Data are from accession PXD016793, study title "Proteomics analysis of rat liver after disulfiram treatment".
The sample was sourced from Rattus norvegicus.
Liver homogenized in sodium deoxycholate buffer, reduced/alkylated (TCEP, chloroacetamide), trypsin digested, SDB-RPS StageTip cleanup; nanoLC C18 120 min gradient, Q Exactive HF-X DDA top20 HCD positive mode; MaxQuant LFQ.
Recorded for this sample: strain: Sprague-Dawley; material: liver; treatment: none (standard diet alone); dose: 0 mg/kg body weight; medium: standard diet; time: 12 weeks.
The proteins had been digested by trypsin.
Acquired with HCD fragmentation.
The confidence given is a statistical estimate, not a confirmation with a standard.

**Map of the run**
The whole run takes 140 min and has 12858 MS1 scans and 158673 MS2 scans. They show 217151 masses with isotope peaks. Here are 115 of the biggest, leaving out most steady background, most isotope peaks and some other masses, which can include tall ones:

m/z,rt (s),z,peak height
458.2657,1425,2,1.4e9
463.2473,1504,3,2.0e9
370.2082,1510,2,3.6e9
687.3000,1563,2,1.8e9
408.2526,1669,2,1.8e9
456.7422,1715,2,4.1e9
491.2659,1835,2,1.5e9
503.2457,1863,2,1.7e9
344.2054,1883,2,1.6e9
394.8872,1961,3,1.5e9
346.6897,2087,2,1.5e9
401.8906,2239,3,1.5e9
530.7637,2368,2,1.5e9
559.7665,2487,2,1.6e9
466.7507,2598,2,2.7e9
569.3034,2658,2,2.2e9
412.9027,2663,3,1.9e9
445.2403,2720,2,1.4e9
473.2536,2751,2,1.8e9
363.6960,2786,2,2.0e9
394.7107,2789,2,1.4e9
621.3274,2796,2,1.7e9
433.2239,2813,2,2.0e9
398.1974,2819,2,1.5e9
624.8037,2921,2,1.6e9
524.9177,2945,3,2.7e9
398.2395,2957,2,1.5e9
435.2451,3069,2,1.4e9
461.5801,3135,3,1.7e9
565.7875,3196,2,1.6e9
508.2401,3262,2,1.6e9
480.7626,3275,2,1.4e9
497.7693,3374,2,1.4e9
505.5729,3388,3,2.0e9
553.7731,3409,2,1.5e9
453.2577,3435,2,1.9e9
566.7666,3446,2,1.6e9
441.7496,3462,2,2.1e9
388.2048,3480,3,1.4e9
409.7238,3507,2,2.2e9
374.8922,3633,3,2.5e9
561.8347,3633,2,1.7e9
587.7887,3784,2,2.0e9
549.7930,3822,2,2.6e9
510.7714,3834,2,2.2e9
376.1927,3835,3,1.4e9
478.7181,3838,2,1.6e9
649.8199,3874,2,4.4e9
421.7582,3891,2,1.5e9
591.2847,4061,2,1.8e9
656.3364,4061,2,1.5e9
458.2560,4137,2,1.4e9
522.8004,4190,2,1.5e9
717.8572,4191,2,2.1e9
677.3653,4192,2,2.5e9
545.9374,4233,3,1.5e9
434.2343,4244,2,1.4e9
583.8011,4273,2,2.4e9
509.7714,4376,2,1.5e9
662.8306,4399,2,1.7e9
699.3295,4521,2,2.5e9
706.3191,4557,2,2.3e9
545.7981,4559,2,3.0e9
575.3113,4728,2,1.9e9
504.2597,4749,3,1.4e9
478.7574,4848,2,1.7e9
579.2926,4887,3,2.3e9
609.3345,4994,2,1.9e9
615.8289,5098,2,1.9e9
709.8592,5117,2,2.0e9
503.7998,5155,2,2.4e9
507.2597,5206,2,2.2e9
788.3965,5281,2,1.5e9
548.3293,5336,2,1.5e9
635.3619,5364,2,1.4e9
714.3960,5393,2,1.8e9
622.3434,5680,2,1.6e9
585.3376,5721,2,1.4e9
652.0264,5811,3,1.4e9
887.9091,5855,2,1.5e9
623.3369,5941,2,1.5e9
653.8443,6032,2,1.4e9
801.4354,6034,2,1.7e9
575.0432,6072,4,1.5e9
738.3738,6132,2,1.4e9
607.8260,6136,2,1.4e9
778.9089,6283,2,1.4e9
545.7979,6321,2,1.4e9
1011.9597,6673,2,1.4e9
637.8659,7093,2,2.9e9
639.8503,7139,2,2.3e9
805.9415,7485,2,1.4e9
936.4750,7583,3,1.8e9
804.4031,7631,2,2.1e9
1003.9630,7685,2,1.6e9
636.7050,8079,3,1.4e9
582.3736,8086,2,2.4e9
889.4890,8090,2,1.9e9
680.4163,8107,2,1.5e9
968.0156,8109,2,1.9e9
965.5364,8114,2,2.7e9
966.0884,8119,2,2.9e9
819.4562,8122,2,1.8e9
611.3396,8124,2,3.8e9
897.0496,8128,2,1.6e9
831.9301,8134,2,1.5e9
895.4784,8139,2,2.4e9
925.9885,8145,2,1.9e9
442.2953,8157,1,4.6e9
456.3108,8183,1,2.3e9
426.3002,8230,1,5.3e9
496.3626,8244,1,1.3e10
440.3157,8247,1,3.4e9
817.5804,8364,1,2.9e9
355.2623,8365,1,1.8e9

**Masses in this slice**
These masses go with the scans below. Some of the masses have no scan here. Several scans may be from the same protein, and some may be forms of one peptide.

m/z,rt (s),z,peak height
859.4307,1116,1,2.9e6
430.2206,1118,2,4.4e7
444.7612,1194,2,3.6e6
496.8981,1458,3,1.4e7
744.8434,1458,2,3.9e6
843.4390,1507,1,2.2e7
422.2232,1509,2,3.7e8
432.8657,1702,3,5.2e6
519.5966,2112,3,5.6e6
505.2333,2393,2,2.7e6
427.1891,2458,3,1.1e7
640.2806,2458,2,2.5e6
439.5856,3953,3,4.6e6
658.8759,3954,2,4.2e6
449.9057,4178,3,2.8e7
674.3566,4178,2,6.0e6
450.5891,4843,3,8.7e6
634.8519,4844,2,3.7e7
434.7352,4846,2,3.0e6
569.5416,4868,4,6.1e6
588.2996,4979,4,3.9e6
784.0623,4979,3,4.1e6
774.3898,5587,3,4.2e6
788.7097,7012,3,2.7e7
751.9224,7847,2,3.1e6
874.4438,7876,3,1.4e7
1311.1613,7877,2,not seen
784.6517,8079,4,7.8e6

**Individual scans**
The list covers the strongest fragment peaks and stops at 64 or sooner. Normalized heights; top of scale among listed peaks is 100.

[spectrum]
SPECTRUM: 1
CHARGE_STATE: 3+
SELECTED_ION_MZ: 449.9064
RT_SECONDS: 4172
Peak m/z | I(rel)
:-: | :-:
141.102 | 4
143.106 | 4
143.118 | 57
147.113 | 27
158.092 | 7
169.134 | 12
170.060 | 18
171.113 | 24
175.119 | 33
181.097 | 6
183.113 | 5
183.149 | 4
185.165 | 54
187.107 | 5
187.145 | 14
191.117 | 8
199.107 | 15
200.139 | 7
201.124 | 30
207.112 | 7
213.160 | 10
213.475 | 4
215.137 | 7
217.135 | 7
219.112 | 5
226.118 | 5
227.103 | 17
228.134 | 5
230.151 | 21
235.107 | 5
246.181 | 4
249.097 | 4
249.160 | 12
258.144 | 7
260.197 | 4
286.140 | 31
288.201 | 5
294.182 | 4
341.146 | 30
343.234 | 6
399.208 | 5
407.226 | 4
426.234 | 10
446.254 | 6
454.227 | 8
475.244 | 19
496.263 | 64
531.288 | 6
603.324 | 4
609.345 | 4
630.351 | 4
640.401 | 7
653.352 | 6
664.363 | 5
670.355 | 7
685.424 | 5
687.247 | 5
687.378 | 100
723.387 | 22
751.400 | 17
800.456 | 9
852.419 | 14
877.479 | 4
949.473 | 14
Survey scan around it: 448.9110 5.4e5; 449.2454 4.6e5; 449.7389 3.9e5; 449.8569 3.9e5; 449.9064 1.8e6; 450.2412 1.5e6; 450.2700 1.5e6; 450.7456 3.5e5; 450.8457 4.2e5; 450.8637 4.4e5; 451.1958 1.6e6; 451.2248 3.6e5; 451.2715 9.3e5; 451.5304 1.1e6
Proposed sequence: AVDIPENIPHSR
Est. probability: 99%
Protein: sn-1-specific diacylglycerol lipase ABHD11 (Abhd11, A0A8I6AS56)
Peak labels: a2 = 143.118 | y1-NH3 = 158.092 | b2 = 171.113 | y1 = 175.119 | a3 = 258.144 | b3 = 286.140 | internal PEN = 341.146 | y3 = 399.208 | internal IPEN = 454.227 | y8++ = 475.244 | y4 = 496.263 | y5 = 609.345 | y6 = 723.387 | y7 = 852.419 | y8 = 949.473
Looks chimeric with: VIGVENLR/2 at m/z 450.27, with b2 = 213.160 | y2 = 288.201 | y4 = 531.288 | y5 = 630.351 | y6 = 687.378 | y7 = 800.456

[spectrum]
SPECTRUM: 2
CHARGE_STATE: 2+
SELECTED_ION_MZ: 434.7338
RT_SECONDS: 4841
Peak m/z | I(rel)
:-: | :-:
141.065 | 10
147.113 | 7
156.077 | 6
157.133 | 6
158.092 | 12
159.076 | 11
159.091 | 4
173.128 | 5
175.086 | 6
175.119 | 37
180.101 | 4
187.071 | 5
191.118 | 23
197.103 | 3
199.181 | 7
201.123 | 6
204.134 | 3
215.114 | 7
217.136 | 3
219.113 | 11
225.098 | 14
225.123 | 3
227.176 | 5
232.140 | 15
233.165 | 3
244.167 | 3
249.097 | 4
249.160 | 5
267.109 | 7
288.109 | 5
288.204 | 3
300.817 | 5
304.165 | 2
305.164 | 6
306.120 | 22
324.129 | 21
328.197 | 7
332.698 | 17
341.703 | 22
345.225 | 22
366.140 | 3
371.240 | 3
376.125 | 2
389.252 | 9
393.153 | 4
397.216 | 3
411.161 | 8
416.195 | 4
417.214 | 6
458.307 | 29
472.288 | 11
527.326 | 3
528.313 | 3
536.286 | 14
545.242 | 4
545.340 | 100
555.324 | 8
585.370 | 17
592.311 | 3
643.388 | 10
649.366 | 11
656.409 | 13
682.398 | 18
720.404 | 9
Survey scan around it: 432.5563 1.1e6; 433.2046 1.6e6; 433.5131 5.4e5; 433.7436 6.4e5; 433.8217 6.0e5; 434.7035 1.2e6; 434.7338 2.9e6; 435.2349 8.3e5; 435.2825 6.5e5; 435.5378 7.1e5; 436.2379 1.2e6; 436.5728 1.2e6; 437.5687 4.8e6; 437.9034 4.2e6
Proposed sequence: GEHSIIGR
Est. probability: 99%
Protein: Superoxide dismutase [Cu-Zn] (Sod1, P07632)
Peak labels: y1-NH3 = 158.092 | a2 = 159.076 | internal SI-CO = 173.128 | y1 = 175.119 | b2 = 187.071 | internal HS-CO = 197.103 | internal II-CO = 199.181 | internal SI = 201.123 | y2-NH3 = 215.114 | internal HS = 225.098 | internal II = 227.176 | y2 = 232.140 | internal EH-H2O = 249.097 | internal EH = 267.109 | b3-H2O = 306.120 | b3 = 324.129 | y3-NH3 = 328.197 | y6-H2O++ = 332.698 | y6++ = 341.703 | y3 = 345.225 | b4-H2O = 393.153 | y7-H2O++ = 397.216 | b4 = 411.161 | y4 = 458.307 | y5-H2O = 527.326 | y5-NH3 = 528.313 | y5 = 545.340 | y6 = 682.398

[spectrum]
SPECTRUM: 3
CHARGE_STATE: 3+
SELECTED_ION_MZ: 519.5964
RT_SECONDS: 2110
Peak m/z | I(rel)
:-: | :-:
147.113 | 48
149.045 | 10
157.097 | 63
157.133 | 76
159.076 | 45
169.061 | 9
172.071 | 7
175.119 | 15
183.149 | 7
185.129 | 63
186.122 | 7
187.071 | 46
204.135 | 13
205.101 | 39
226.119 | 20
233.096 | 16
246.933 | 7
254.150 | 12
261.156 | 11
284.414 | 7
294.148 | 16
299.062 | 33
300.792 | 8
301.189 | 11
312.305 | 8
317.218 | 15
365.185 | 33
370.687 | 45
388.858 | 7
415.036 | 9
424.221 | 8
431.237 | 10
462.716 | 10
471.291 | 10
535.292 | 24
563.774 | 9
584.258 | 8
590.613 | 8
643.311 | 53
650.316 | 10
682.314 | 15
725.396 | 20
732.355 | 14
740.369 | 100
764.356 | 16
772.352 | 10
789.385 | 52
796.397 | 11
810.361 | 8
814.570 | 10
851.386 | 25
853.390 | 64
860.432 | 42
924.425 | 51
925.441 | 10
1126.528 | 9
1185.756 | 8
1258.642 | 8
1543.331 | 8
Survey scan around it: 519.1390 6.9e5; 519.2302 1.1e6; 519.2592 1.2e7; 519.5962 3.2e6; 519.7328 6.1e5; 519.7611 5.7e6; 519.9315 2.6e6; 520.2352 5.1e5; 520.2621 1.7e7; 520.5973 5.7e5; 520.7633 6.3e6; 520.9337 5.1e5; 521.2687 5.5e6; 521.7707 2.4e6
Proposed sequence: TMVVHEKQD[Carbamidomethyl]DLGK
Est. probability: 35%
Other candidates: TMVVHEKQDD[Carbamidomethyl]LGK (25%); TMVVHEK[Carbamidomethyl]QDDLGK (10%); something else (30%)
Protein: Superoxide dismutase [Cu-Zn] (Sod1, P07632), if the peptide is right
Peak labels under the best match: y1 = 147.113 | y2-H2O = 186.122 | y2 = 204.135 | a2 = 205.101 | b2 = 233.096 | y3 = 317.218 | b4 = 431.237 | y9++ = 563.774 | y6 = 732.355 | y7 = 860.432 | y9 = 1126.528

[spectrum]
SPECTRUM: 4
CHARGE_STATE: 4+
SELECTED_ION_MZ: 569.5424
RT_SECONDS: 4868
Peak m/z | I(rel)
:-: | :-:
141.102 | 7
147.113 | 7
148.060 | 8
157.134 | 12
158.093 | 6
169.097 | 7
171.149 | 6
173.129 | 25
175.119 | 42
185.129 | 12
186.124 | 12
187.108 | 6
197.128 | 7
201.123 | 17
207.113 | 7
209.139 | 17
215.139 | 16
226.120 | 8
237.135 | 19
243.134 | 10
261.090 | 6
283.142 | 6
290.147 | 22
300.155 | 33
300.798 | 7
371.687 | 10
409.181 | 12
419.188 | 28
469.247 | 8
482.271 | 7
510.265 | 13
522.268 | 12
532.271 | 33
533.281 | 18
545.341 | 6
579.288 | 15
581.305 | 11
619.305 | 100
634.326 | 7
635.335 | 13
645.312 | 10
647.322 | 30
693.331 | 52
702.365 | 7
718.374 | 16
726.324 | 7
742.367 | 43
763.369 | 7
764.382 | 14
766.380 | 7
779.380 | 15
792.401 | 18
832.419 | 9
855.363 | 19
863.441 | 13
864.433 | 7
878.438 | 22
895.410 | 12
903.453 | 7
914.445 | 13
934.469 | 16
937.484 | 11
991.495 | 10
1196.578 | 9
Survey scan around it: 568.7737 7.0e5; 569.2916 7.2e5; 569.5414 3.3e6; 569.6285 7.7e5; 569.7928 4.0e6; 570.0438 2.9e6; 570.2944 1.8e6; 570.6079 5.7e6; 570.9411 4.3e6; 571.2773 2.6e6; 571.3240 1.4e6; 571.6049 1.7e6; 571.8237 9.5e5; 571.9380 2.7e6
Proposed sequence: HVGDLGNVAAGKD[Dehydrated]GVANVSIEDR
Est. probability: 85%
Other candidates: something else (15%)
Protein: Superoxide dismutase [Cu-Zn] (Sod1, P07632)
Peak labels: y1-NH3 = 158.093 | internal VS-H2O = 169.097 | internal SI-CO = 173.129 | y1 = 175.119 | internal GK = 186.124 | internal VS = 187.108 | internal SI = 201.123 | a2 = 209.139 | internal IE-CO = 215.139 | internal KD[Dehydrated] = 226.120 | b2 = 237.135 | internal IE = 243.134 | internal GKD[Dehydrated] = 283.142 | y2 = 290.147 | b4 = 409.181 | y3 = 419.188 | b5 = 522.268 | y4 = 532.271 | b6 = 579.288 | y5 = 619.305 | y12-NH3++ = 634.326 | b7 = 693.331 | y6 = 718.374 | b8 = 792.401 | y7 = 832.419 | b9 = 863.441 | y8 = 903.453 | b10 = 934.469 | b11 = 991.495

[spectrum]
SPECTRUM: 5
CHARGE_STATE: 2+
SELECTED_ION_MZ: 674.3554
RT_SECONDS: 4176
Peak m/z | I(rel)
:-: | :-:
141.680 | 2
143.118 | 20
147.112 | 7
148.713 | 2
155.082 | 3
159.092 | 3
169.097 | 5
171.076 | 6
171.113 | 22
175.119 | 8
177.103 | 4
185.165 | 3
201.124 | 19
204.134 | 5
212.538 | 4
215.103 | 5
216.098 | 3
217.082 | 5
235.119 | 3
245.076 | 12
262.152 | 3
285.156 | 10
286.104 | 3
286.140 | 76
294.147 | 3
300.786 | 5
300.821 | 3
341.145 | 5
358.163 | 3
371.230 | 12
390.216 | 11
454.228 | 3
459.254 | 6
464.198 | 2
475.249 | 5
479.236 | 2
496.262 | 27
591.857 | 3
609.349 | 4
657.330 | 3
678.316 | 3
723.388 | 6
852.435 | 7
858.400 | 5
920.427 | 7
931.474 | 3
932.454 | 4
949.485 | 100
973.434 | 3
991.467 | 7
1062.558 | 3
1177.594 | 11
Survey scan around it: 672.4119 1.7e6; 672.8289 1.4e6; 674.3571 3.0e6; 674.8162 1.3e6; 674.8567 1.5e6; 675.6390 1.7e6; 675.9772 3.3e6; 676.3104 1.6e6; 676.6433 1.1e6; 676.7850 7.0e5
The same neutral mass as scan 1, in a different charge state and at about the same time. The peaks in common include that scan's b2, b3, y1, y4, y5, y6 and y8++.
Proposed sequence: AVDIPENIPHSR
Est. probability: 99%
Protein: sn-1-specific diacylglycerol lipase ABHD11 (Abhd11, A0A8I6AS56)
Peak labels: a2 = 143.118 | b2 = 171.113 | y1 = 175.119 | internal VD = 215.103 | internal PH = 235.119 | y2 = 262.152 | b3 = 286.140 | internal PEN = 341.145 | internal IPEN = 454.228 | y8++ = 475.249 | y4-NH3 = 479.236 | y4 = 496.262 | y5 = 609.349 | y6 = 723.388 | b8 = 852.435 | b9-H2O = 931.474 | b9-NH3 = 932.454 | b9 = 949.485 | y9 = 1062.558 | y10 = 1177.594

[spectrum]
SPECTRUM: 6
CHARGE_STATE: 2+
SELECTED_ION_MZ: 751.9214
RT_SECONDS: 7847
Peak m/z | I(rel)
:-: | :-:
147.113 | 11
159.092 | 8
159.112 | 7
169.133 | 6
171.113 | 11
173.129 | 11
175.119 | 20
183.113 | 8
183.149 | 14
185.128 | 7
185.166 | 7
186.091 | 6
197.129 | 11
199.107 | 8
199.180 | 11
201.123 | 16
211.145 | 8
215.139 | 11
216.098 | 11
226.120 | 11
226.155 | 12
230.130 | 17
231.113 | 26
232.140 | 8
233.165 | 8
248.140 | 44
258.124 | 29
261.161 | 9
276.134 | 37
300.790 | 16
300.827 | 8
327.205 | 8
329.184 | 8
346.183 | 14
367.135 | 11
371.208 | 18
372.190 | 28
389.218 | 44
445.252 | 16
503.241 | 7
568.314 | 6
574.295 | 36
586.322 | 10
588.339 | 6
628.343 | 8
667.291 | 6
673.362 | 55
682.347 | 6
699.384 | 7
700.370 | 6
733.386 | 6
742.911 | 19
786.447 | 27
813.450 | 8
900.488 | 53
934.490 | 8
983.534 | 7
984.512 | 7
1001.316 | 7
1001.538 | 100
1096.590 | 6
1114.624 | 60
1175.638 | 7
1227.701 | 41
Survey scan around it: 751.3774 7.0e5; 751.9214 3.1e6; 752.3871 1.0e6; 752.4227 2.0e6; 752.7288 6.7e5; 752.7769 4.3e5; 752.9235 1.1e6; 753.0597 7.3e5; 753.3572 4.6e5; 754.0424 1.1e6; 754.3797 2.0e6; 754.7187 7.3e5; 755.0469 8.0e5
Proposed sequence: QFLLTNLVEVNGR
Est. probability: 99%
Protein: sn-1-specific diacylglycerol lipase ABHD11 (Abhd11, A0A8I6AS56)
Peak labels: y1 = 175.119 | internal LT-H2O = 197.129 | internal LT = 215.139 | internal TN = 216.098 | y2 = 232.140 | internal FL-CO = 233.165 | a2 = 248.140 | b2-H2O = 258.124 | internal FL = 261.161 | b2 = 276.134 | internal NLV = 327.205 | internal LTN = 329.184 | y3 = 346.183 | b3-H2O = 371.208 | b3-NH3 = 372.190 | b3 = 389.218 | y4 = 445.252 | y5 = 574.295 | b5-NH3 = 586.322 | y6 = 673.362 | b6-H2O = 699.384 | b6-NH3 = 700.370 | p-H2O++ = 742.911 | y7 = 786.447 | b7-NH3 = 813.450 | y8 = 900.488 | y9-H2O = 983.534 | y9-NH3 = 984.512 | y9 = 1001.538 | y10 = 1114.624 | y11 = 1227.701

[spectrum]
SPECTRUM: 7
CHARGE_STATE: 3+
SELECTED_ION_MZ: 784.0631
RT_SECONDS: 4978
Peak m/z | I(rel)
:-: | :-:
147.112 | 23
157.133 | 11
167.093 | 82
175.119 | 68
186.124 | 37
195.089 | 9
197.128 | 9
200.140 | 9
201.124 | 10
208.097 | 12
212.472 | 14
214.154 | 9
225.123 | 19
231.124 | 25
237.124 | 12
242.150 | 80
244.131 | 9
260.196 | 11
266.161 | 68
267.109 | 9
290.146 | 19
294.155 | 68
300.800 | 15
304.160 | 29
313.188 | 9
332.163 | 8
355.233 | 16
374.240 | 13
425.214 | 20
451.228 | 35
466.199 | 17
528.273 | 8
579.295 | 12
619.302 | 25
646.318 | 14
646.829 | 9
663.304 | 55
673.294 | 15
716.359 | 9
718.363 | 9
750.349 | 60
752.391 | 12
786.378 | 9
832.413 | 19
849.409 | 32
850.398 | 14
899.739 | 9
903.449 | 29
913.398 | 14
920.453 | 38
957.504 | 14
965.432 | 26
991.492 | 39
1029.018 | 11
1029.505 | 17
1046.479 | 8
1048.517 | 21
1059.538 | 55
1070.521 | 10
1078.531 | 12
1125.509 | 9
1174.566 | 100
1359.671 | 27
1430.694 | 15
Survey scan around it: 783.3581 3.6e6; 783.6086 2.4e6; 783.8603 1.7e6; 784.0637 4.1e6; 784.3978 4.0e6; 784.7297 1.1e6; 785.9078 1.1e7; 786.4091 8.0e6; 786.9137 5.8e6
Against scan 4, the neutral mass is about 75.03 Da heavier. Shared peaks include that scan's y1, y2, y5, y6, y7 and y8.
Proposed sequence: H[Carbamidomethyl]VGDLGNVAAGKDGVANVSIEDR
Est. probability: 85%
Other candidates: something else (15%)
Protein: Superoxide dismutase [Cu-Zn] (Sod1, P07632)
Peak labels: a1 = 167.093 | y1 = 175.119 | internal GK = 186.124 | internal SI = 201.124 | internal VAA = 242.150 | a2 = 266.161 | y2 = 290.146 | b2 = 294.155 | b8++ = 425.214 | b4 = 466.199 | b5 = 579.295 | y5 = 619.302 | b13++ = 646.318 | y6 = 718.363 | b7 = 750.349 | y7 = 832.413 | b8 = 849.409 | y8 = 903.449 | b9 = 920.453 | b20-H2O++ = 957.504 | b10 = 991.492 | y21++ = 1029.018 | b11 = 1048.517 | y10 = 1059.538 | y22++ = 1078.531 | y11 = 1174.566 | y13 = 1359.671 | b15-NH3 = 1430.694

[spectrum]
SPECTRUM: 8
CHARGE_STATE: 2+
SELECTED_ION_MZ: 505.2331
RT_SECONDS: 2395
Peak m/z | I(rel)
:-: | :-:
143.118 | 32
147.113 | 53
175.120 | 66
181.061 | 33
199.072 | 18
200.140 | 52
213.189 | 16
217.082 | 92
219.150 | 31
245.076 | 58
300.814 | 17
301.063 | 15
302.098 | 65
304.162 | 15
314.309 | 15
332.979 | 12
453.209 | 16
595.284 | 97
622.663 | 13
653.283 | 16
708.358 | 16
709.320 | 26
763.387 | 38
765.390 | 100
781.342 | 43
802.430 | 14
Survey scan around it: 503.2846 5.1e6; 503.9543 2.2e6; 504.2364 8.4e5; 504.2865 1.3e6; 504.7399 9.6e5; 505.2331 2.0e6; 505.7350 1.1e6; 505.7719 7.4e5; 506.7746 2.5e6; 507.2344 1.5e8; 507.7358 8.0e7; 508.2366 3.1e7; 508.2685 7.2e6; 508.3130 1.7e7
Proposed sequence: DEGIYQER
Est. probability: 99%
Protein: ADP-ribose glycohydrolase MACROD1 (Macrod1, Q8K4G6)
Peak labels: y1 = 175.120 | a2 = 217.082 | b2 = 245.076 | b3 = 302.098 | y2 = 304.162 | y4 = 595.284 | y6 = 765.390

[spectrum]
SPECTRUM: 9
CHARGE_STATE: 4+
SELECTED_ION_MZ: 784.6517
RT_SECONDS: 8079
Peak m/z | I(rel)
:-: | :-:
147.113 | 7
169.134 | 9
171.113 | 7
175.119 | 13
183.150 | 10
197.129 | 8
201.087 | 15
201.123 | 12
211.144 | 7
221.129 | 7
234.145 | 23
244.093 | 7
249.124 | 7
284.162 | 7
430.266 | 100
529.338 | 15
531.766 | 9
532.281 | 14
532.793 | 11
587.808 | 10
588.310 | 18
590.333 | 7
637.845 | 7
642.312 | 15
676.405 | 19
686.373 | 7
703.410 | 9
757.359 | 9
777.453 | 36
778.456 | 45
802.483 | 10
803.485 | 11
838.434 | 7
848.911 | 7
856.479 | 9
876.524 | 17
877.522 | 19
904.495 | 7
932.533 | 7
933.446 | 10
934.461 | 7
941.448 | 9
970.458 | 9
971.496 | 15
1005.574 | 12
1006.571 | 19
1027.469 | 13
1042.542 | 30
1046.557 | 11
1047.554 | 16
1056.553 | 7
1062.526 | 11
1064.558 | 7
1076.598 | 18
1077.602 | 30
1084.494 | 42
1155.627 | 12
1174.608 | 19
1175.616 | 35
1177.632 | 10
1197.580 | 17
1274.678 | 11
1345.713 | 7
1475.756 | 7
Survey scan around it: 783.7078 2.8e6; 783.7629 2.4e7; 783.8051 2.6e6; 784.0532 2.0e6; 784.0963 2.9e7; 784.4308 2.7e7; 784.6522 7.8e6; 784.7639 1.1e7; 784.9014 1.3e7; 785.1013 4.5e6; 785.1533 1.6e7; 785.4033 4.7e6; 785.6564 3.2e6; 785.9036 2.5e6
Proposed sequence: GDITKLEVDAIVNAANNSLLGGGGVDGC[Carbamidomethyl]IHR
Est. probability: 90%
Protein: ADP-ribose glycohydrolase MACROD1 (Macrod1, Q8K4G6)
Peak labels: y1 = 175.119 | y5 = 642.312 | y17++ = 848.911 | b8 = 856.479 | y19++ = 941.448 | y9 = 970.458 | b9 = 971.496 | y10 = 1027.469 | b10 = 1042.542 | b21-NH3++ = 1046.557 | y11 = 1084.494 | b11 = 1155.627 | y12 = 1197.580
Looks chimeric with: LPLEHLVEDQVAEVTFVPVSK/3 at m/z 783.76, with y1 = 147.113 | b2 = 211.144 | y2 = 234.145 | y4 = 430.266 | y5 = 529.338 | b5 = 590.333 | y6 = 676.405 | b6 = 703.410 | y7 = 777.453 | b7 = 802.483 | y8 = 876.524 | y10 = 1076.598 | b10 = 1174.608

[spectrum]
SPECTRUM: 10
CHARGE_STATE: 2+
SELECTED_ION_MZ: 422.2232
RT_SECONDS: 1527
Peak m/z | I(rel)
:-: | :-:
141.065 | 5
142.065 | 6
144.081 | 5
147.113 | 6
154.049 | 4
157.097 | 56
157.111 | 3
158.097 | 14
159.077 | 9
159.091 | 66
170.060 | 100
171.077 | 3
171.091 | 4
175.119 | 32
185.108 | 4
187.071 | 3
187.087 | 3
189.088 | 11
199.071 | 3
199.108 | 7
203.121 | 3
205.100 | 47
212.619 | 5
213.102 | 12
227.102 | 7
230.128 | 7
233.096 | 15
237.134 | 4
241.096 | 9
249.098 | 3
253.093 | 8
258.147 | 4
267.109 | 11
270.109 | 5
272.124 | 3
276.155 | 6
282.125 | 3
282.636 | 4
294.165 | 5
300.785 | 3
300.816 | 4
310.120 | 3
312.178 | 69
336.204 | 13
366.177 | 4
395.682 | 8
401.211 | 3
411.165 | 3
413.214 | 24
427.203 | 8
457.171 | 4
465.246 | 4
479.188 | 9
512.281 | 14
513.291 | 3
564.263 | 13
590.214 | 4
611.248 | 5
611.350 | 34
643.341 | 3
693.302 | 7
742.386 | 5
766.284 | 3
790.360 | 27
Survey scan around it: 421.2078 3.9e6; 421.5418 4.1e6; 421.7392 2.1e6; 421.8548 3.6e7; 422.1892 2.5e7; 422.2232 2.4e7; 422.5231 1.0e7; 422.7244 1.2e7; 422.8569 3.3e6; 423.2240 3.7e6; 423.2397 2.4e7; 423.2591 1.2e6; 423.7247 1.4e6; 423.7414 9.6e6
Proposed sequence: TMVVHEK
Est. probability: 99%
Protein: Superoxide dismutase [Cu-Zn] (Sod1, P07632)
Peak labels: y1 = 147.113 | a2 = 205.100 | b2 = 233.096 | y2-H2O = 258.147 | y2 = 276.155 | y3 = 413.214 | y4 = 512.281 | y5 = 611.350 | y6 = 742.386

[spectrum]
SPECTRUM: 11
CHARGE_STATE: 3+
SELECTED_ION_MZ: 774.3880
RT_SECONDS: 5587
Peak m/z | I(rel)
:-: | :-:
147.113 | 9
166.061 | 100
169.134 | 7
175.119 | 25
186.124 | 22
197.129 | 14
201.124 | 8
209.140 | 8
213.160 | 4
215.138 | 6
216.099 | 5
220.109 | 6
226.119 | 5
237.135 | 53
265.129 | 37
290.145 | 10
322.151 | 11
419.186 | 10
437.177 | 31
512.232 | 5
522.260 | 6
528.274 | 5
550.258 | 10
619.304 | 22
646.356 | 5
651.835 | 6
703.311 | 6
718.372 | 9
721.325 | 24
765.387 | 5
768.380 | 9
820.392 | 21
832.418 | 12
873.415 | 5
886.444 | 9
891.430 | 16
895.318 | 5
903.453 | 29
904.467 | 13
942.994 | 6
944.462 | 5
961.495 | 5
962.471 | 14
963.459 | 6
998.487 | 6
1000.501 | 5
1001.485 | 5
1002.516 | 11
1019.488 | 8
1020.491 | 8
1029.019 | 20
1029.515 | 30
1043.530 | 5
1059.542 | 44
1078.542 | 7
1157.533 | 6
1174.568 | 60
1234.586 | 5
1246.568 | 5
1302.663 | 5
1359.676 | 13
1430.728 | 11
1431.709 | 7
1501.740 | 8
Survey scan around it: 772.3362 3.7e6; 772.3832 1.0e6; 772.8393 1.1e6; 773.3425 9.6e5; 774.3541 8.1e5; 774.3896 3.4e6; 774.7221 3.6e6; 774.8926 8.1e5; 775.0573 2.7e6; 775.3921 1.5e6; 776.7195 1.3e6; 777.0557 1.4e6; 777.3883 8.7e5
Compared with scan 7, the neutral mass is about 29.03 Da lighter. The peaks in common include that scan's y6, y7, y8, y10, y11, y13, y21++ and y22++. Shifted by that mass: that scan's b2 to 265.129, b4 to 437.177, b5 to 550.258, b7 to 721.325, b8 to 820.392.
Proposed sequence: [Formyl]-HVGDLGNVAAGKDGVANVSIEDR
Est. probability: 90%
Protein: Superoxide dismutase [Cu-Zn] (Sod1, P07632)
Peak labels: b1 = 166.061 | y1 = 175.119 | internal GK = 186.124 | internal SI = 201.124 | a2 = 237.135 | b2 = 265.129 | y2 = 290.145 | b3 = 322.151 | y3 = 419.186 | b4 = 437.177 | b5 = 550.258 | y5 = 619.304 | y12++ = 651.835 | b7-H2O = 703.311 | y6 = 718.372 | b7 = 721.325 | p-H2O+++ = 768.380 | b8 = 820.392 | y7 = 832.418 | b9-H2O = 873.415 | y18++ = 886.444 | b9 = 891.430 | y8 = 903.453 | y19++ = 942.994 | b10-H2O = 944.462 | b10 = 962.471 | y20++ = 1000.501 | b11-H2O = 1001.485 | y9 = 1002.516 | b11 = 1019.488 | y21-NH3++ = 1020.491 | y21++ = 1029.019 | y21++ 13C = 1029.515 | y10 = 1059.542 | y22++ = 1078.542 | y11-NH3 = 1157.533 | y11 = 1174.568 | y12 = 1302.663 | y13 = 1359.676 | y14 = 1430.728

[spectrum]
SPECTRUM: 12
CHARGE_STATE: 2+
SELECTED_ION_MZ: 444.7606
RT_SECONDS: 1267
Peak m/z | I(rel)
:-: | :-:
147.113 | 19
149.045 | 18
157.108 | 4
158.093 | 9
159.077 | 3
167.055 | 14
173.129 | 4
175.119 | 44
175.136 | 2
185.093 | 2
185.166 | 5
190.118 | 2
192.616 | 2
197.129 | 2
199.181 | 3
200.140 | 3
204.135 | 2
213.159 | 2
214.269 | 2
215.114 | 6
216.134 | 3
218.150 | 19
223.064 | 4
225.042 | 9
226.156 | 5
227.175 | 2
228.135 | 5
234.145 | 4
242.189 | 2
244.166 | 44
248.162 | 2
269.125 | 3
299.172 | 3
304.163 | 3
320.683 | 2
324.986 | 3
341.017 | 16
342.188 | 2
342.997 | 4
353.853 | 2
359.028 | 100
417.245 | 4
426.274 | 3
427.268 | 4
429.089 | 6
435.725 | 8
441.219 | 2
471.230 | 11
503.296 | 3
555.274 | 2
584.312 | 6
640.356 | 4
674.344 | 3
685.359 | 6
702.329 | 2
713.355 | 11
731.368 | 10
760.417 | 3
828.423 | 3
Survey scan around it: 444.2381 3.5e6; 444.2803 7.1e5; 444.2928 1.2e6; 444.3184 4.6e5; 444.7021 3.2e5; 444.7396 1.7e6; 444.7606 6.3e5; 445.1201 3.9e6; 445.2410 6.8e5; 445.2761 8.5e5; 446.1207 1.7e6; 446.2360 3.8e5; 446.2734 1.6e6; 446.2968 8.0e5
Proposed sequence: none found

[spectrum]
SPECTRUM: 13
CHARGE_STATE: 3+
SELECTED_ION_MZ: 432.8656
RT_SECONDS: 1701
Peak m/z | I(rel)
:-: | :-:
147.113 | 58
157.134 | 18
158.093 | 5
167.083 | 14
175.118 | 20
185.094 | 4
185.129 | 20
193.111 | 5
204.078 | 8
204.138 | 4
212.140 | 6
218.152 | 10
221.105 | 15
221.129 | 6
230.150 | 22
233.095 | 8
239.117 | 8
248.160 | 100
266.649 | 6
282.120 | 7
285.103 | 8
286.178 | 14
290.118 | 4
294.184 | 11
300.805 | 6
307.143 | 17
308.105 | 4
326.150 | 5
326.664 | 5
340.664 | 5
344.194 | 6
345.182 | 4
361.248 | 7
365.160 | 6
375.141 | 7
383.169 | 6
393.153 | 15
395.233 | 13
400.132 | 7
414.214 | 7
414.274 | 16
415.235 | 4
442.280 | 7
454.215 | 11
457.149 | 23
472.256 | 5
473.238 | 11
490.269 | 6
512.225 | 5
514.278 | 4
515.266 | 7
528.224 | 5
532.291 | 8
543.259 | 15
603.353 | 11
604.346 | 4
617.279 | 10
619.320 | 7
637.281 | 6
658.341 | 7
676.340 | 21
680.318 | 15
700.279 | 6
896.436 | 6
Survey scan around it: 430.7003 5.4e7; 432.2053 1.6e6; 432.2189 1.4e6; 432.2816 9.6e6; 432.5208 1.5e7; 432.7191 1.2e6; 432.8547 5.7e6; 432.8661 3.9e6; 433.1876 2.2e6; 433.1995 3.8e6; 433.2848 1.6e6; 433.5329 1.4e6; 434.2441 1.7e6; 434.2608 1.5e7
Proposed sequence: QREEHYFC[Carbamidomethyl]K
Est. probability: 99%
Protein: ADP-ribose glycohydrolase MACROD1 (Macrod1, Q8K4G6)
Peak labels: y1 = 147.113 | y2-NH3 = 290.118 | y2 = 307.143 | b5++ = 340.664 | b3 = 414.214 | y3 = 454.215 | a4 = 515.266 | b4 = 543.259 | y4 = 617.279 | b5 = 680.318

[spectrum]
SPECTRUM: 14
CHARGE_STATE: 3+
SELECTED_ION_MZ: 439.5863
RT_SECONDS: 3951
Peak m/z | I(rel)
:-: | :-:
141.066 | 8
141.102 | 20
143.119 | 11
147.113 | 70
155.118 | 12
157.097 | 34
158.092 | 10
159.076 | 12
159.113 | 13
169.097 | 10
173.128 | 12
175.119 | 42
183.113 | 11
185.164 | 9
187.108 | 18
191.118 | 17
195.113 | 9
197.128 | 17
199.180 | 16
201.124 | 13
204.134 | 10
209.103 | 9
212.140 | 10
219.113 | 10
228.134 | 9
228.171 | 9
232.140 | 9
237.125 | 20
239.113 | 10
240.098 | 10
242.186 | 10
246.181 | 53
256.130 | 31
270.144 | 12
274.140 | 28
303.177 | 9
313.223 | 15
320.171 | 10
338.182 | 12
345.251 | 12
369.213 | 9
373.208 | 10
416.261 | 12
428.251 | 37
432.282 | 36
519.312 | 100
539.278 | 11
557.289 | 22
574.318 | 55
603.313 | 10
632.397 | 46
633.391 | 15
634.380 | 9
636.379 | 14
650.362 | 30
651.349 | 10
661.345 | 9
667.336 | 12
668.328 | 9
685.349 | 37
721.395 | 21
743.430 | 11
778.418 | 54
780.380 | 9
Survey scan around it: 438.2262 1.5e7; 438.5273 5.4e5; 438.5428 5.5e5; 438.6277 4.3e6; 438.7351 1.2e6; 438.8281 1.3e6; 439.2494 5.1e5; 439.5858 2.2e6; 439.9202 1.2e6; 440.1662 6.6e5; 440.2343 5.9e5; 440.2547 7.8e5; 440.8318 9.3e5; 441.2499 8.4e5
Proposed sequence: KLADEQLSSVVK
Est. probability: 99%
Protein: sn-1-specific diacylglycerol lipase ABHD11 (Abhd11, A0A8I6AS56)
Peak labels: y1 = 147.113 | internal SV-CO = 159.113 | internal SV-H2O = 169.097 | y3++ = 173.128 | internal LS-H2O = 183.113 | internal SV = 187.108 | internal LS = 201.124 | y2-H2O = 228.171 | b2 = 242.186 | y2 = 246.181 | internal SSV-H2O = 256.130 | b5-H2O++ = 270.144 | internal SSV = 274.140 | b3 = 313.223 | y3 = 345.251 | internal SSVV = 373.208 | b4 = 428.251 | y4 = 432.282 | y5 = 519.312 | b5-H2O = 539.278 | b5 = 557.289 | y6 = 632.397 | b6-H2O = 667.336 | b6-NH3 = 668.328 | b6 = 685.349 | y7-NH3 = 743.430

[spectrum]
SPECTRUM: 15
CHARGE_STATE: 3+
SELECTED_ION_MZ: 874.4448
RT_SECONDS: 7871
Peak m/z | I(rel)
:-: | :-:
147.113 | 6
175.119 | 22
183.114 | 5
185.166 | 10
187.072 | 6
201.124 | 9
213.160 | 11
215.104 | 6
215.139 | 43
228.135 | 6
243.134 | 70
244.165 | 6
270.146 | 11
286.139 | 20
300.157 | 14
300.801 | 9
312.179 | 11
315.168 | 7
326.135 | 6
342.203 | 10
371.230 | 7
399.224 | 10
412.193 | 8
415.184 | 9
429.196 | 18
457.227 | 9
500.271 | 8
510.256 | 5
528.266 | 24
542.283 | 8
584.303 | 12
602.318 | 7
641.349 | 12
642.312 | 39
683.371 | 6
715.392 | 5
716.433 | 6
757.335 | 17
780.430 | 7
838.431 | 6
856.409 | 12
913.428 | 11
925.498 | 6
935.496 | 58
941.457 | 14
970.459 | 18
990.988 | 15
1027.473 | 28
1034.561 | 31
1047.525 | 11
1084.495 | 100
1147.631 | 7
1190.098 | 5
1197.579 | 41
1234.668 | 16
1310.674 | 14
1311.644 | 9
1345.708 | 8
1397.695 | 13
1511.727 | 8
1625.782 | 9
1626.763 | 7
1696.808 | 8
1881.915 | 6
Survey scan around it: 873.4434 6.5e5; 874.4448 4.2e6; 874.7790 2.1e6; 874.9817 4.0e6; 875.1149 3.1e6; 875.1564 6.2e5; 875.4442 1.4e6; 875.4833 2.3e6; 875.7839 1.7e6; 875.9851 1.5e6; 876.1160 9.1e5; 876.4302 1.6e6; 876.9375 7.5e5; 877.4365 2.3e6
Against scan 9, the neutral mass is about 514.27 Da lighter. Recurring here: that scan's y1, y5, y9, y10, y11, y12 and y19++. Moved by the same mass: scan 9's b9 to 457.227 (b4 here), b10 to 528.266 (b5 here), b11 to 641.349 (b6 here).
Proposed sequence: LEVDAIVNAANNSLLGGGGVDGC[Carbamidomethyl]IHR
Est. probability: 99%
Protein: ADP-ribose glycohydrolase MACROD1 (Macrod1, Q8K4G6)
Peak labels: y1 = 175.119 | internal SL-H2O = 183.114 | internal IV-CO = 185.166 | internal DA = 187.072 | internal SL = 201.124 | internal IV = 213.160 | internal VD = 215.104 | a2 = 215.139 | internal LGG = 228.135 | b2 = 243.134 | internal VDA = 286.139 | internal DAI = 300.157 | y2 = 312.179 | internal NSL = 315.168 | b3 = 342.203 | internal SLLG = 371.230 | internal VDAI = 399.224 | internal EVDA = 415.184 | b4 = 457.227 | a5 = 500.271 | b5-H2O = 510.256 | b5 = 528.266 | b6 = 641.349 | y5 = 642.312 | y6 = 757.335 | y7 = 856.409 | y8 = 913.428 | b9 = 925.498 | y19++ = 941.457 | y9 = 970.459 | y20++ = 990.988 | y10 = 1027.473 | y21++ = 1047.525 | y11 = 1084.495 | y24++ = 1190.098 | y12 = 1197.579 | y13 = 1310.674 | b13 = 1311.644 | y14 = 1397.695 | y15 = 1511.727 | y16 = 1625.782 | y17 = 1696.808 | y19 = 1881.915

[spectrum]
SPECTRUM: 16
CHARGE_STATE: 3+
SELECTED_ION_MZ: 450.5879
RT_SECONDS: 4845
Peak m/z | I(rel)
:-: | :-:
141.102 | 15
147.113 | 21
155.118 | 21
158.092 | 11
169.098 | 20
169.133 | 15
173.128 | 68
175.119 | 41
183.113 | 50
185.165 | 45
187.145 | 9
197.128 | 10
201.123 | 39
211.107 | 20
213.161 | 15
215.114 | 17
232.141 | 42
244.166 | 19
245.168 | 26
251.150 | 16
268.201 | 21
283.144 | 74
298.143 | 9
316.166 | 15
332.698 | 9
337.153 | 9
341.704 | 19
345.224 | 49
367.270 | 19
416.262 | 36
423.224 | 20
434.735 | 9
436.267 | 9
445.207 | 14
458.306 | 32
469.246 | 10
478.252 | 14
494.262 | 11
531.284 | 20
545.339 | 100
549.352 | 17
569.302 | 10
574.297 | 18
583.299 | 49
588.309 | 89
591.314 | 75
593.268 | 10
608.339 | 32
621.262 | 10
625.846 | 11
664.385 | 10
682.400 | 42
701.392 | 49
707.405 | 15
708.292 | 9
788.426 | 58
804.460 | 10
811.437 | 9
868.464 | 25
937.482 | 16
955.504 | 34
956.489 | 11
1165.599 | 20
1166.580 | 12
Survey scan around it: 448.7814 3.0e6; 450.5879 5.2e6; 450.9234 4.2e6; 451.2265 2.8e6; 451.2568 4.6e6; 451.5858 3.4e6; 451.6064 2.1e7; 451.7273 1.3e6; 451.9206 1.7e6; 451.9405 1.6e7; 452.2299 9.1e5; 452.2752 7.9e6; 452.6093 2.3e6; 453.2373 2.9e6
Relative to scan 2, this peptide measures about 481.29 Da heavier. Recurring here: scan 2's y1, y2, y3, y4, y5, y6 and y6++.
Proposed sequence: VIS[Dehydrated]LSGEHSIIGR
Est. probability: 65%
Other candidates: VISLS[Dehydrated]GEHSIIGR (25%)
Protein: Superoxide dismutase [Cu-Zn] (Sod1, P07632)
Peak labels under the best match: y1-NH3 = 158.092 | y1 = 175.119 | a2 = 185.165 | b2 = 213.161 | y2-NH3 = 215.114 | y2 = 232.141 | y6-H2O++ = 332.698 | y6++ = 341.704 | y3 = 345.224 | y8++ = 434.735 | y4 = 458.306 | y9-H2O++ = 469.246 | y9++ = 478.252 | b10-H2O++ = 494.262 | y5 = 545.339 | y11++ = 569.302 | y12++ = 625.846 | y6-H2O = 664.385 | y6 = 682.400 | y7 = 811.437 | y8 = 868.464 | y9-H2O = 937.482 | y9 = 955.504

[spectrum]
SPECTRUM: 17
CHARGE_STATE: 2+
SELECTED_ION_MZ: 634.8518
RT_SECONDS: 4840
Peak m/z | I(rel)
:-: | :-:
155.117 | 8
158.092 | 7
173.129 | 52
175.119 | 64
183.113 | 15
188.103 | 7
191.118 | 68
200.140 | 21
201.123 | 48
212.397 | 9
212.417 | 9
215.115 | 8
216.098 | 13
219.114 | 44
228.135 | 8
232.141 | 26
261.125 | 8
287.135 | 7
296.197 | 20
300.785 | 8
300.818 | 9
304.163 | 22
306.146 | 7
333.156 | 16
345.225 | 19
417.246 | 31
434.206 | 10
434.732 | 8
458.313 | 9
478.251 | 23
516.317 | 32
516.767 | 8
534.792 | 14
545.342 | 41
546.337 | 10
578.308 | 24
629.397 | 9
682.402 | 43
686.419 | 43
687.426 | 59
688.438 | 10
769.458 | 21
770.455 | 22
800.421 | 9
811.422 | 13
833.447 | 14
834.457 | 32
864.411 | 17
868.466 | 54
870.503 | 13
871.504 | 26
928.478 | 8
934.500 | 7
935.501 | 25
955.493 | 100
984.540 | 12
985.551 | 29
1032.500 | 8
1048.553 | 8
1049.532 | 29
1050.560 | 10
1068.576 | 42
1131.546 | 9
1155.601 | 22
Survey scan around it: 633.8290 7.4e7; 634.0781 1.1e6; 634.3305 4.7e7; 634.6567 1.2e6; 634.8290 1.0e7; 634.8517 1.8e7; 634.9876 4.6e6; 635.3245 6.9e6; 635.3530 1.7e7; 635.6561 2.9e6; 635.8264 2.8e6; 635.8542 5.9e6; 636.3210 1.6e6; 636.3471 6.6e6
Against scan 2, this peptide measures about 400.24 Da heavier. The two peak together, so the shorter may have broken off the longer in the ion source. Recurring here: scan 2's y1, y2, y3, y4, y5 and y6.
Proposed sequence: ISLSGEHSIIGR
Est. probability: 99%
Protein: Superoxide dismutase [Cu-Zn] (Sod1, P07632)
Peak labels: y1-NH3 = 158.092 | a2 = 173.129 | y1 = 175.119 | b2-H2O = 183.113 | b2 = 201.123 | y2-NH3 = 215.115 | y2 = 232.141 | b3-H2O = 296.197 | y3 = 345.225 | y8++ = 434.732 | y4 = 458.313 | y9++ = 478.251 | y10++ = 534.792 | y5 = 545.342 | y11++ = 578.308 | y6 = 682.402 | y8 = 868.466 | y9 = 955.493 | y10-H2O = 1050.560 | y10 = 1068.576 | y11 = 1155.601

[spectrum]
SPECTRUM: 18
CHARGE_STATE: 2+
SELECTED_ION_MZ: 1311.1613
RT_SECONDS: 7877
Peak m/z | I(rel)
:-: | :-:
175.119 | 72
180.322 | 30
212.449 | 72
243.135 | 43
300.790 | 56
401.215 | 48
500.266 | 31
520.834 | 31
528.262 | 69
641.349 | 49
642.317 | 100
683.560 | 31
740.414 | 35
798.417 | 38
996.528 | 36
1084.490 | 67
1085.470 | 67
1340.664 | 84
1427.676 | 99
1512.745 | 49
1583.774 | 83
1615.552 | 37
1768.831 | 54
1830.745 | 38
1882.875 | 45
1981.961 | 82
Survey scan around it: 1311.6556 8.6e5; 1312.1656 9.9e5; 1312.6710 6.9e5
Same neutral mass as scan 15, in a different charge state and at about the same time. The peaks in common include that scan's b2, b5, b6, y1, y5 and y11.
Proposed sequence: LEVDAIVNAANNSLLGGGGVDGC[Carbamidomethyl]IHR
Est. probability: 90%
Protein: ADP-ribose glycohydrolase MACROD1 (Macrod1, Q8K4G6)
Peak labels: y1 = 175.119 | b2 = 243.135 | a5 = 500.266 | b5 = 528.262 | b6 = 641.349 | y5 = 642.317 | b7 = 740.414 | b10 = 996.528 | y11 = 1084.490

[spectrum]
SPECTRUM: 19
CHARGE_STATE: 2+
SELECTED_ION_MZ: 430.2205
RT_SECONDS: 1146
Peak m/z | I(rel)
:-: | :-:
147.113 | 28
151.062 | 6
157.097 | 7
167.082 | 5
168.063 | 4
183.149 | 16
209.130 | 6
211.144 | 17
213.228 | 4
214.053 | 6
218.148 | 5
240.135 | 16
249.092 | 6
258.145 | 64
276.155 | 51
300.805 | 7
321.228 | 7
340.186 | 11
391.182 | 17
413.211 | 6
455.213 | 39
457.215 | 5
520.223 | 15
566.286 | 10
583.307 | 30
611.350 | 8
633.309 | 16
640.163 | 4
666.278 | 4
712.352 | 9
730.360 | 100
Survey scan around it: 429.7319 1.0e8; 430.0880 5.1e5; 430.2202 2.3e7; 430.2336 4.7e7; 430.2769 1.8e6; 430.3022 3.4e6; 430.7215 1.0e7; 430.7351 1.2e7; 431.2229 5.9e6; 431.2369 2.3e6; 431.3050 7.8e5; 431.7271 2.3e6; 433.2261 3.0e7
Against scan 10, the neutral mass is about 15.99 Da heavier. Shared peaks include scan 10's y1, y2, y3 and y5. Shifted by that mass: scan 10's b2 to 249.092.
Proposed sequence: TM[Oxidation]VVHEK
Est. probability: 98%
Protein: Superoxide dismutase [Cu-Zn] (Sod1, P07632)
Peak labels: y1 = 147.113 | b2 = 249.092 | y2-H2O = 258.145 | y2 = 276.155 | y3 = 413.211 | y5 = 611.350
Looks chimeric with: KPLEDEK/2 at m/z 429.73, with y3 = 391.182 | y4 = 520.223 | b5 = 583.307 | y5 = 633.309 | b6 = 712.352 | y6 = 730.360

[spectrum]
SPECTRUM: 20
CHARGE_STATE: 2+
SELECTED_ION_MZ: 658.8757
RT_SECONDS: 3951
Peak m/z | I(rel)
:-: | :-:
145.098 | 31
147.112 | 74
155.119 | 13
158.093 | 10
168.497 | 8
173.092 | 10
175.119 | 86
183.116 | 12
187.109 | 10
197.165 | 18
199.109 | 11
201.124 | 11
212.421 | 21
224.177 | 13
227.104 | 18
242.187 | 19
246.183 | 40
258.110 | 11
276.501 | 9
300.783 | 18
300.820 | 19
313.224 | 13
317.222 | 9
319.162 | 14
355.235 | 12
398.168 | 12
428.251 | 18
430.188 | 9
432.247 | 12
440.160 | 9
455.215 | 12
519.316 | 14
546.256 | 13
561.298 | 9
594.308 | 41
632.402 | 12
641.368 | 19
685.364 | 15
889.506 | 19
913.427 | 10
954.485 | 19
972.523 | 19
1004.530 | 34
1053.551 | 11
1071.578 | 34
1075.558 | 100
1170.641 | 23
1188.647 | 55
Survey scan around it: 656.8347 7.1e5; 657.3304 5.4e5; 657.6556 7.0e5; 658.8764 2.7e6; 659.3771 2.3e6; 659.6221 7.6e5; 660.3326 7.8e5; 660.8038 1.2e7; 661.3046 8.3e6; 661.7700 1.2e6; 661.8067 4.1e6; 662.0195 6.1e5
The same neutral mass as scan 14, at another charge and at about the same time. Shared peaks include scan 14's b2, b3, b4, b6, y1, y2, y5 and y6.
Proposed sequence: KLADEQLSSVVK
Est. probability: 99%
Protein: sn-1-specific diacylglycerol lipase ABHD11 (Abhd11, A0A8I6AS56)
Peak labels: y1 = 147.112 | internal LS-H2O = 183.116 | internal SV = 187.109 | internal LS = 201.124 | b2-H2O = 224.177 | b2 = 242.187 | y2 = 246.183 | internal EQ = 258.110 | b3 = 313.224 | b4 = 428.251 | y5 = 519.316 | y6 = 632.402 | b6 = 685.364 | y8 = 889.506 | b9-H2O = 954.485 | y9 = 1004.530 | b10-H2O = 1053.551 | b10 = 1071.578 | y10 = 1075.558 | b11 = 1170.641 | y11 = 1188.647

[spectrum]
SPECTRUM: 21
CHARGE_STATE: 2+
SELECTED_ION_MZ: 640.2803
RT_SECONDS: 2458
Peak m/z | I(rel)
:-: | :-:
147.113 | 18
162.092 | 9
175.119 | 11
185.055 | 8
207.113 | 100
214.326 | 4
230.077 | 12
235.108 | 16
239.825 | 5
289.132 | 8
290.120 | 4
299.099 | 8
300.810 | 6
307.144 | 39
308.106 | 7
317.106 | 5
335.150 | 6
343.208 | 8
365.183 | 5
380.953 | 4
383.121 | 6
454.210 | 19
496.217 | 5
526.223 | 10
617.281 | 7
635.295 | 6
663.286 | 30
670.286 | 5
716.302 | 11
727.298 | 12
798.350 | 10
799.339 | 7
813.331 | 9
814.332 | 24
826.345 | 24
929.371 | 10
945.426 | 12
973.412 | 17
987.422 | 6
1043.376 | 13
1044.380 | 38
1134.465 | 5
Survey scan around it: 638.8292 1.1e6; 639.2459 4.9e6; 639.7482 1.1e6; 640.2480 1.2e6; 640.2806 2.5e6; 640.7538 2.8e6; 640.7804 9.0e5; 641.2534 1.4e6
Against scan 13, this peptide measures about 17.03 Da lighter. Shared peaks include scan 13's y1, y2, y3 and y4. Shifted by that mass: scan 13's b4 to 526.223, b5 to 663.286.
Proposed sequence: [Gln->pyro-Glu]-QREEHYFC[Carbamidomethyl]K
Est. probability: 99%
Protein: ADP-ribose glycohydrolase MACROD1 (Macrod1, Q8K4G6)
Peak labels: y1 = 147.113 | y2-H2O = 289.132 | y2-NH3 = 290.120 | y2 = 307.144 | y3 = 454.210 | b4 = 526.223 | y4 = 617.281 | b5 = 663.286 | a6 = 798.350 | b6 = 826.345 | a7 = 945.426 | b7 = 973.412

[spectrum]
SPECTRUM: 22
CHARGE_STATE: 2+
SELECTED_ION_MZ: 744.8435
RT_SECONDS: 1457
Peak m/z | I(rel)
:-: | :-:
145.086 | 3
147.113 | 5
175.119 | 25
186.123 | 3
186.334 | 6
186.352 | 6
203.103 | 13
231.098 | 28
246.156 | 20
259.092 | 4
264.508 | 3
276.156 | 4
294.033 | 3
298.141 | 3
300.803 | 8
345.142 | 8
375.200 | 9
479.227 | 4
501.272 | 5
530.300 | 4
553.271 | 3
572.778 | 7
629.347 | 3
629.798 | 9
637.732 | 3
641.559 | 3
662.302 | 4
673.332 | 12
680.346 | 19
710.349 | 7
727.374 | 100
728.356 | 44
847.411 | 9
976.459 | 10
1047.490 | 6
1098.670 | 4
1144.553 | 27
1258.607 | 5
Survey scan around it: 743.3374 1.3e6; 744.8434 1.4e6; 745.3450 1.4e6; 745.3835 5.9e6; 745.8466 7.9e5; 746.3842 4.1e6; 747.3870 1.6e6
Proposed sequence: TENPAEGKEQEEK
Est. probability: 99%
Protein: Matrin-3 (Matr3, P43244)
Peak labels: y1 = 147.113 | a2 = 203.103 | b2 = 231.098 | y2 = 276.156 | internal PAE = 298.141 | b3 = 345.142 | y10++ = 572.778 | y11++ = 629.798 | y5 = 662.302 | y7 = 847.411 | y8 = 976.459 | y9 = 1047.490 | y10 = 1144.553 | y11 = 1258.607

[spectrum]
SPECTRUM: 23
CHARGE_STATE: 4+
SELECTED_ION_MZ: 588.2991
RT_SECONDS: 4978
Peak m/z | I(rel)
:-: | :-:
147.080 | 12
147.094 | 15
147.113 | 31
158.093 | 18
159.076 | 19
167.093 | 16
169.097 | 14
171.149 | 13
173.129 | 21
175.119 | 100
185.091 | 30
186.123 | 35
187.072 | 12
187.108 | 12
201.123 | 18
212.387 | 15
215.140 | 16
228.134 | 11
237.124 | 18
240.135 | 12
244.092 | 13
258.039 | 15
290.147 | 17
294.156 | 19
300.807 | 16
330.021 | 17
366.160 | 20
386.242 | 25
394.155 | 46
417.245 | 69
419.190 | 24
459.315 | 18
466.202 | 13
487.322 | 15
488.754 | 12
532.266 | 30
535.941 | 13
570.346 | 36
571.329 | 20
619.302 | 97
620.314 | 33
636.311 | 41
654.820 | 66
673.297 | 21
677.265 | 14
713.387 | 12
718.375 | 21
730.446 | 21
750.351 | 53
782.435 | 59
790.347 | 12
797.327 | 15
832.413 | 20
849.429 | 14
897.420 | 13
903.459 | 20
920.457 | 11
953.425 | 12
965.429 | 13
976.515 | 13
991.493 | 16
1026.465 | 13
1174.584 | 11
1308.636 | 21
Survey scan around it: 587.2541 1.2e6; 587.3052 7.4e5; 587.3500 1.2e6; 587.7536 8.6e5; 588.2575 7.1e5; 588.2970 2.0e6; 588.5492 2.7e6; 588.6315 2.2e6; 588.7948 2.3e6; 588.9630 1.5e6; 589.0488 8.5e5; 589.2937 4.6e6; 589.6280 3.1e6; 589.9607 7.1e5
Proposed sequence: H[Carbamidomethyl]VGDLGNVAAGKDGVANVSIEDR
Est. probability: 35%
Other candidates: [Carbamidomethyl]-HVGDLGNVAAGKDGVANVSIEDR (35%); something else (30%)
Protein: Superoxide dismutase [Cu-Zn] (Sod1, P07632), if the peptide is right
Peak labels under the best match: y1-NH3 = 158.093 | a1 = 167.093 | y1 = 175.119 | internal GVA = 228.134 | y2 = 290.147 | b2 = 294.156 | y3 = 419.190 | b4 = 466.202 | y4 = 532.266 | y5 = 619.302 | b6 = 636.311 | y6 = 718.375 | b7 = 750.351 | y7 = 832.413 | b8 = 849.429 | y8 = 903.459 | b9 = 920.457 | b10 = 991.493 | y11 = 1174.584

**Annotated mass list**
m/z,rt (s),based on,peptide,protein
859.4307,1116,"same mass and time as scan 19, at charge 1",TM[Oxidation]VVHEK,Sod1
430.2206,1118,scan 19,TM[Oxidation]VVHEK,Sod1
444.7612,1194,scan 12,no label,-
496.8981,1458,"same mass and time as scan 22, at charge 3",TENPAEGKEQEEK,Matr3
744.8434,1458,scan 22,TENPAEGKEQEEK,Matr3
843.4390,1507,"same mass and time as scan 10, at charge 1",TMVVHEK,Sod1
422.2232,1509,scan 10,TMVVHEK,Sod1
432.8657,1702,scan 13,QREEHYFC[Carbamidomethyl]K,Macrod1
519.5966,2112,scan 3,TMVVHEKQD[Carbamidomethyl]DLGK (only a guess),"Sod1, if the peptide is right"
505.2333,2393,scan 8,DEGIYQER,Macrod1
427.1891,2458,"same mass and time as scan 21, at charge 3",[Gln->pyro-Glu]-QREEHYFC[Carbamidomethyl]K,Macrod1
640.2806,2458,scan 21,[Gln->pyro-Glu]-QREEHYFC[Carbamidomethyl]K,Macrod1
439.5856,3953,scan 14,KLADEQLSSVVK,Abhd11
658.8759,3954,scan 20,KLADEQLSSVVK,Abhd11
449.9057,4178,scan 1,AVDIPENIPHSR,Abhd11
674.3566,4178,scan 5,AVDIPENIPHSR,Abhd11
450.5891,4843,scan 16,VIS[Dehydrated]LSGEHSIIGR (site uncertain),Sod1
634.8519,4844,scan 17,ISLSGEHSIIGR,Sod1
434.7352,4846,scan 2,GEHSIIGR,Sod1
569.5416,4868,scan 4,HVGDLGNVAAGKD[Dehydrated]GVANVSIEDR,Sod1
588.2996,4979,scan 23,H[Carbamidomethyl]VGDLGNVAAGKDGVANVSIEDR (only a guess),"Sod1, if the peptide is right"
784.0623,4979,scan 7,H[Carbamidomethyl]VGDLGNVAAGKDGVANVSIEDR,Sod1
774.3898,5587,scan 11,[Formyl]-HVGDLGNVAAGKDGVANVSIEDR,Sod1
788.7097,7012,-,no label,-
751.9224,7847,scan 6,QFLLTNLVEVNGR,Abhd11
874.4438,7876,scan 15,LEVDAIVNAANNSLLGGGGVDGC[Carbamidomethyl]IHR,Macrod1
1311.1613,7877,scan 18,LEVDAIVNAANNSLLGGGGVDGC[Carbamidomethyl]IHR,Macrod1
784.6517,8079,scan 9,GDITKLEVDAIVNAANNSLLGGGGVDGC[Carbamidomethyl]IHR,Macrod1

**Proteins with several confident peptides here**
- Scans 1, 5, 6, 14 and 20: 3 peptides of sn-1-specific diacylglycerol lipase ABHD11 (Abhd11, A0A8I6AS56). These scans cover residues 213-224, 227-238 and 244-256 of its 342 residues.
- Scans 2, 4, 7, 10, 11, 16, 17 and 19: 5 peptides of Superoxide dismutase [Cu-Zn] (Sod1, P07632). These scans cover residues 81-123 of its 154 residues. Scans 3 and 23 may belong here too.
- Scans 8, 9, 13, 15, 18 and 21: 4 peptides of ADP-ribose glycohydrolase MACROD1 (Macrod1, Q8K4G6). These scans cover residues 42-50, 92-122 and 243-250 of its 258 residues.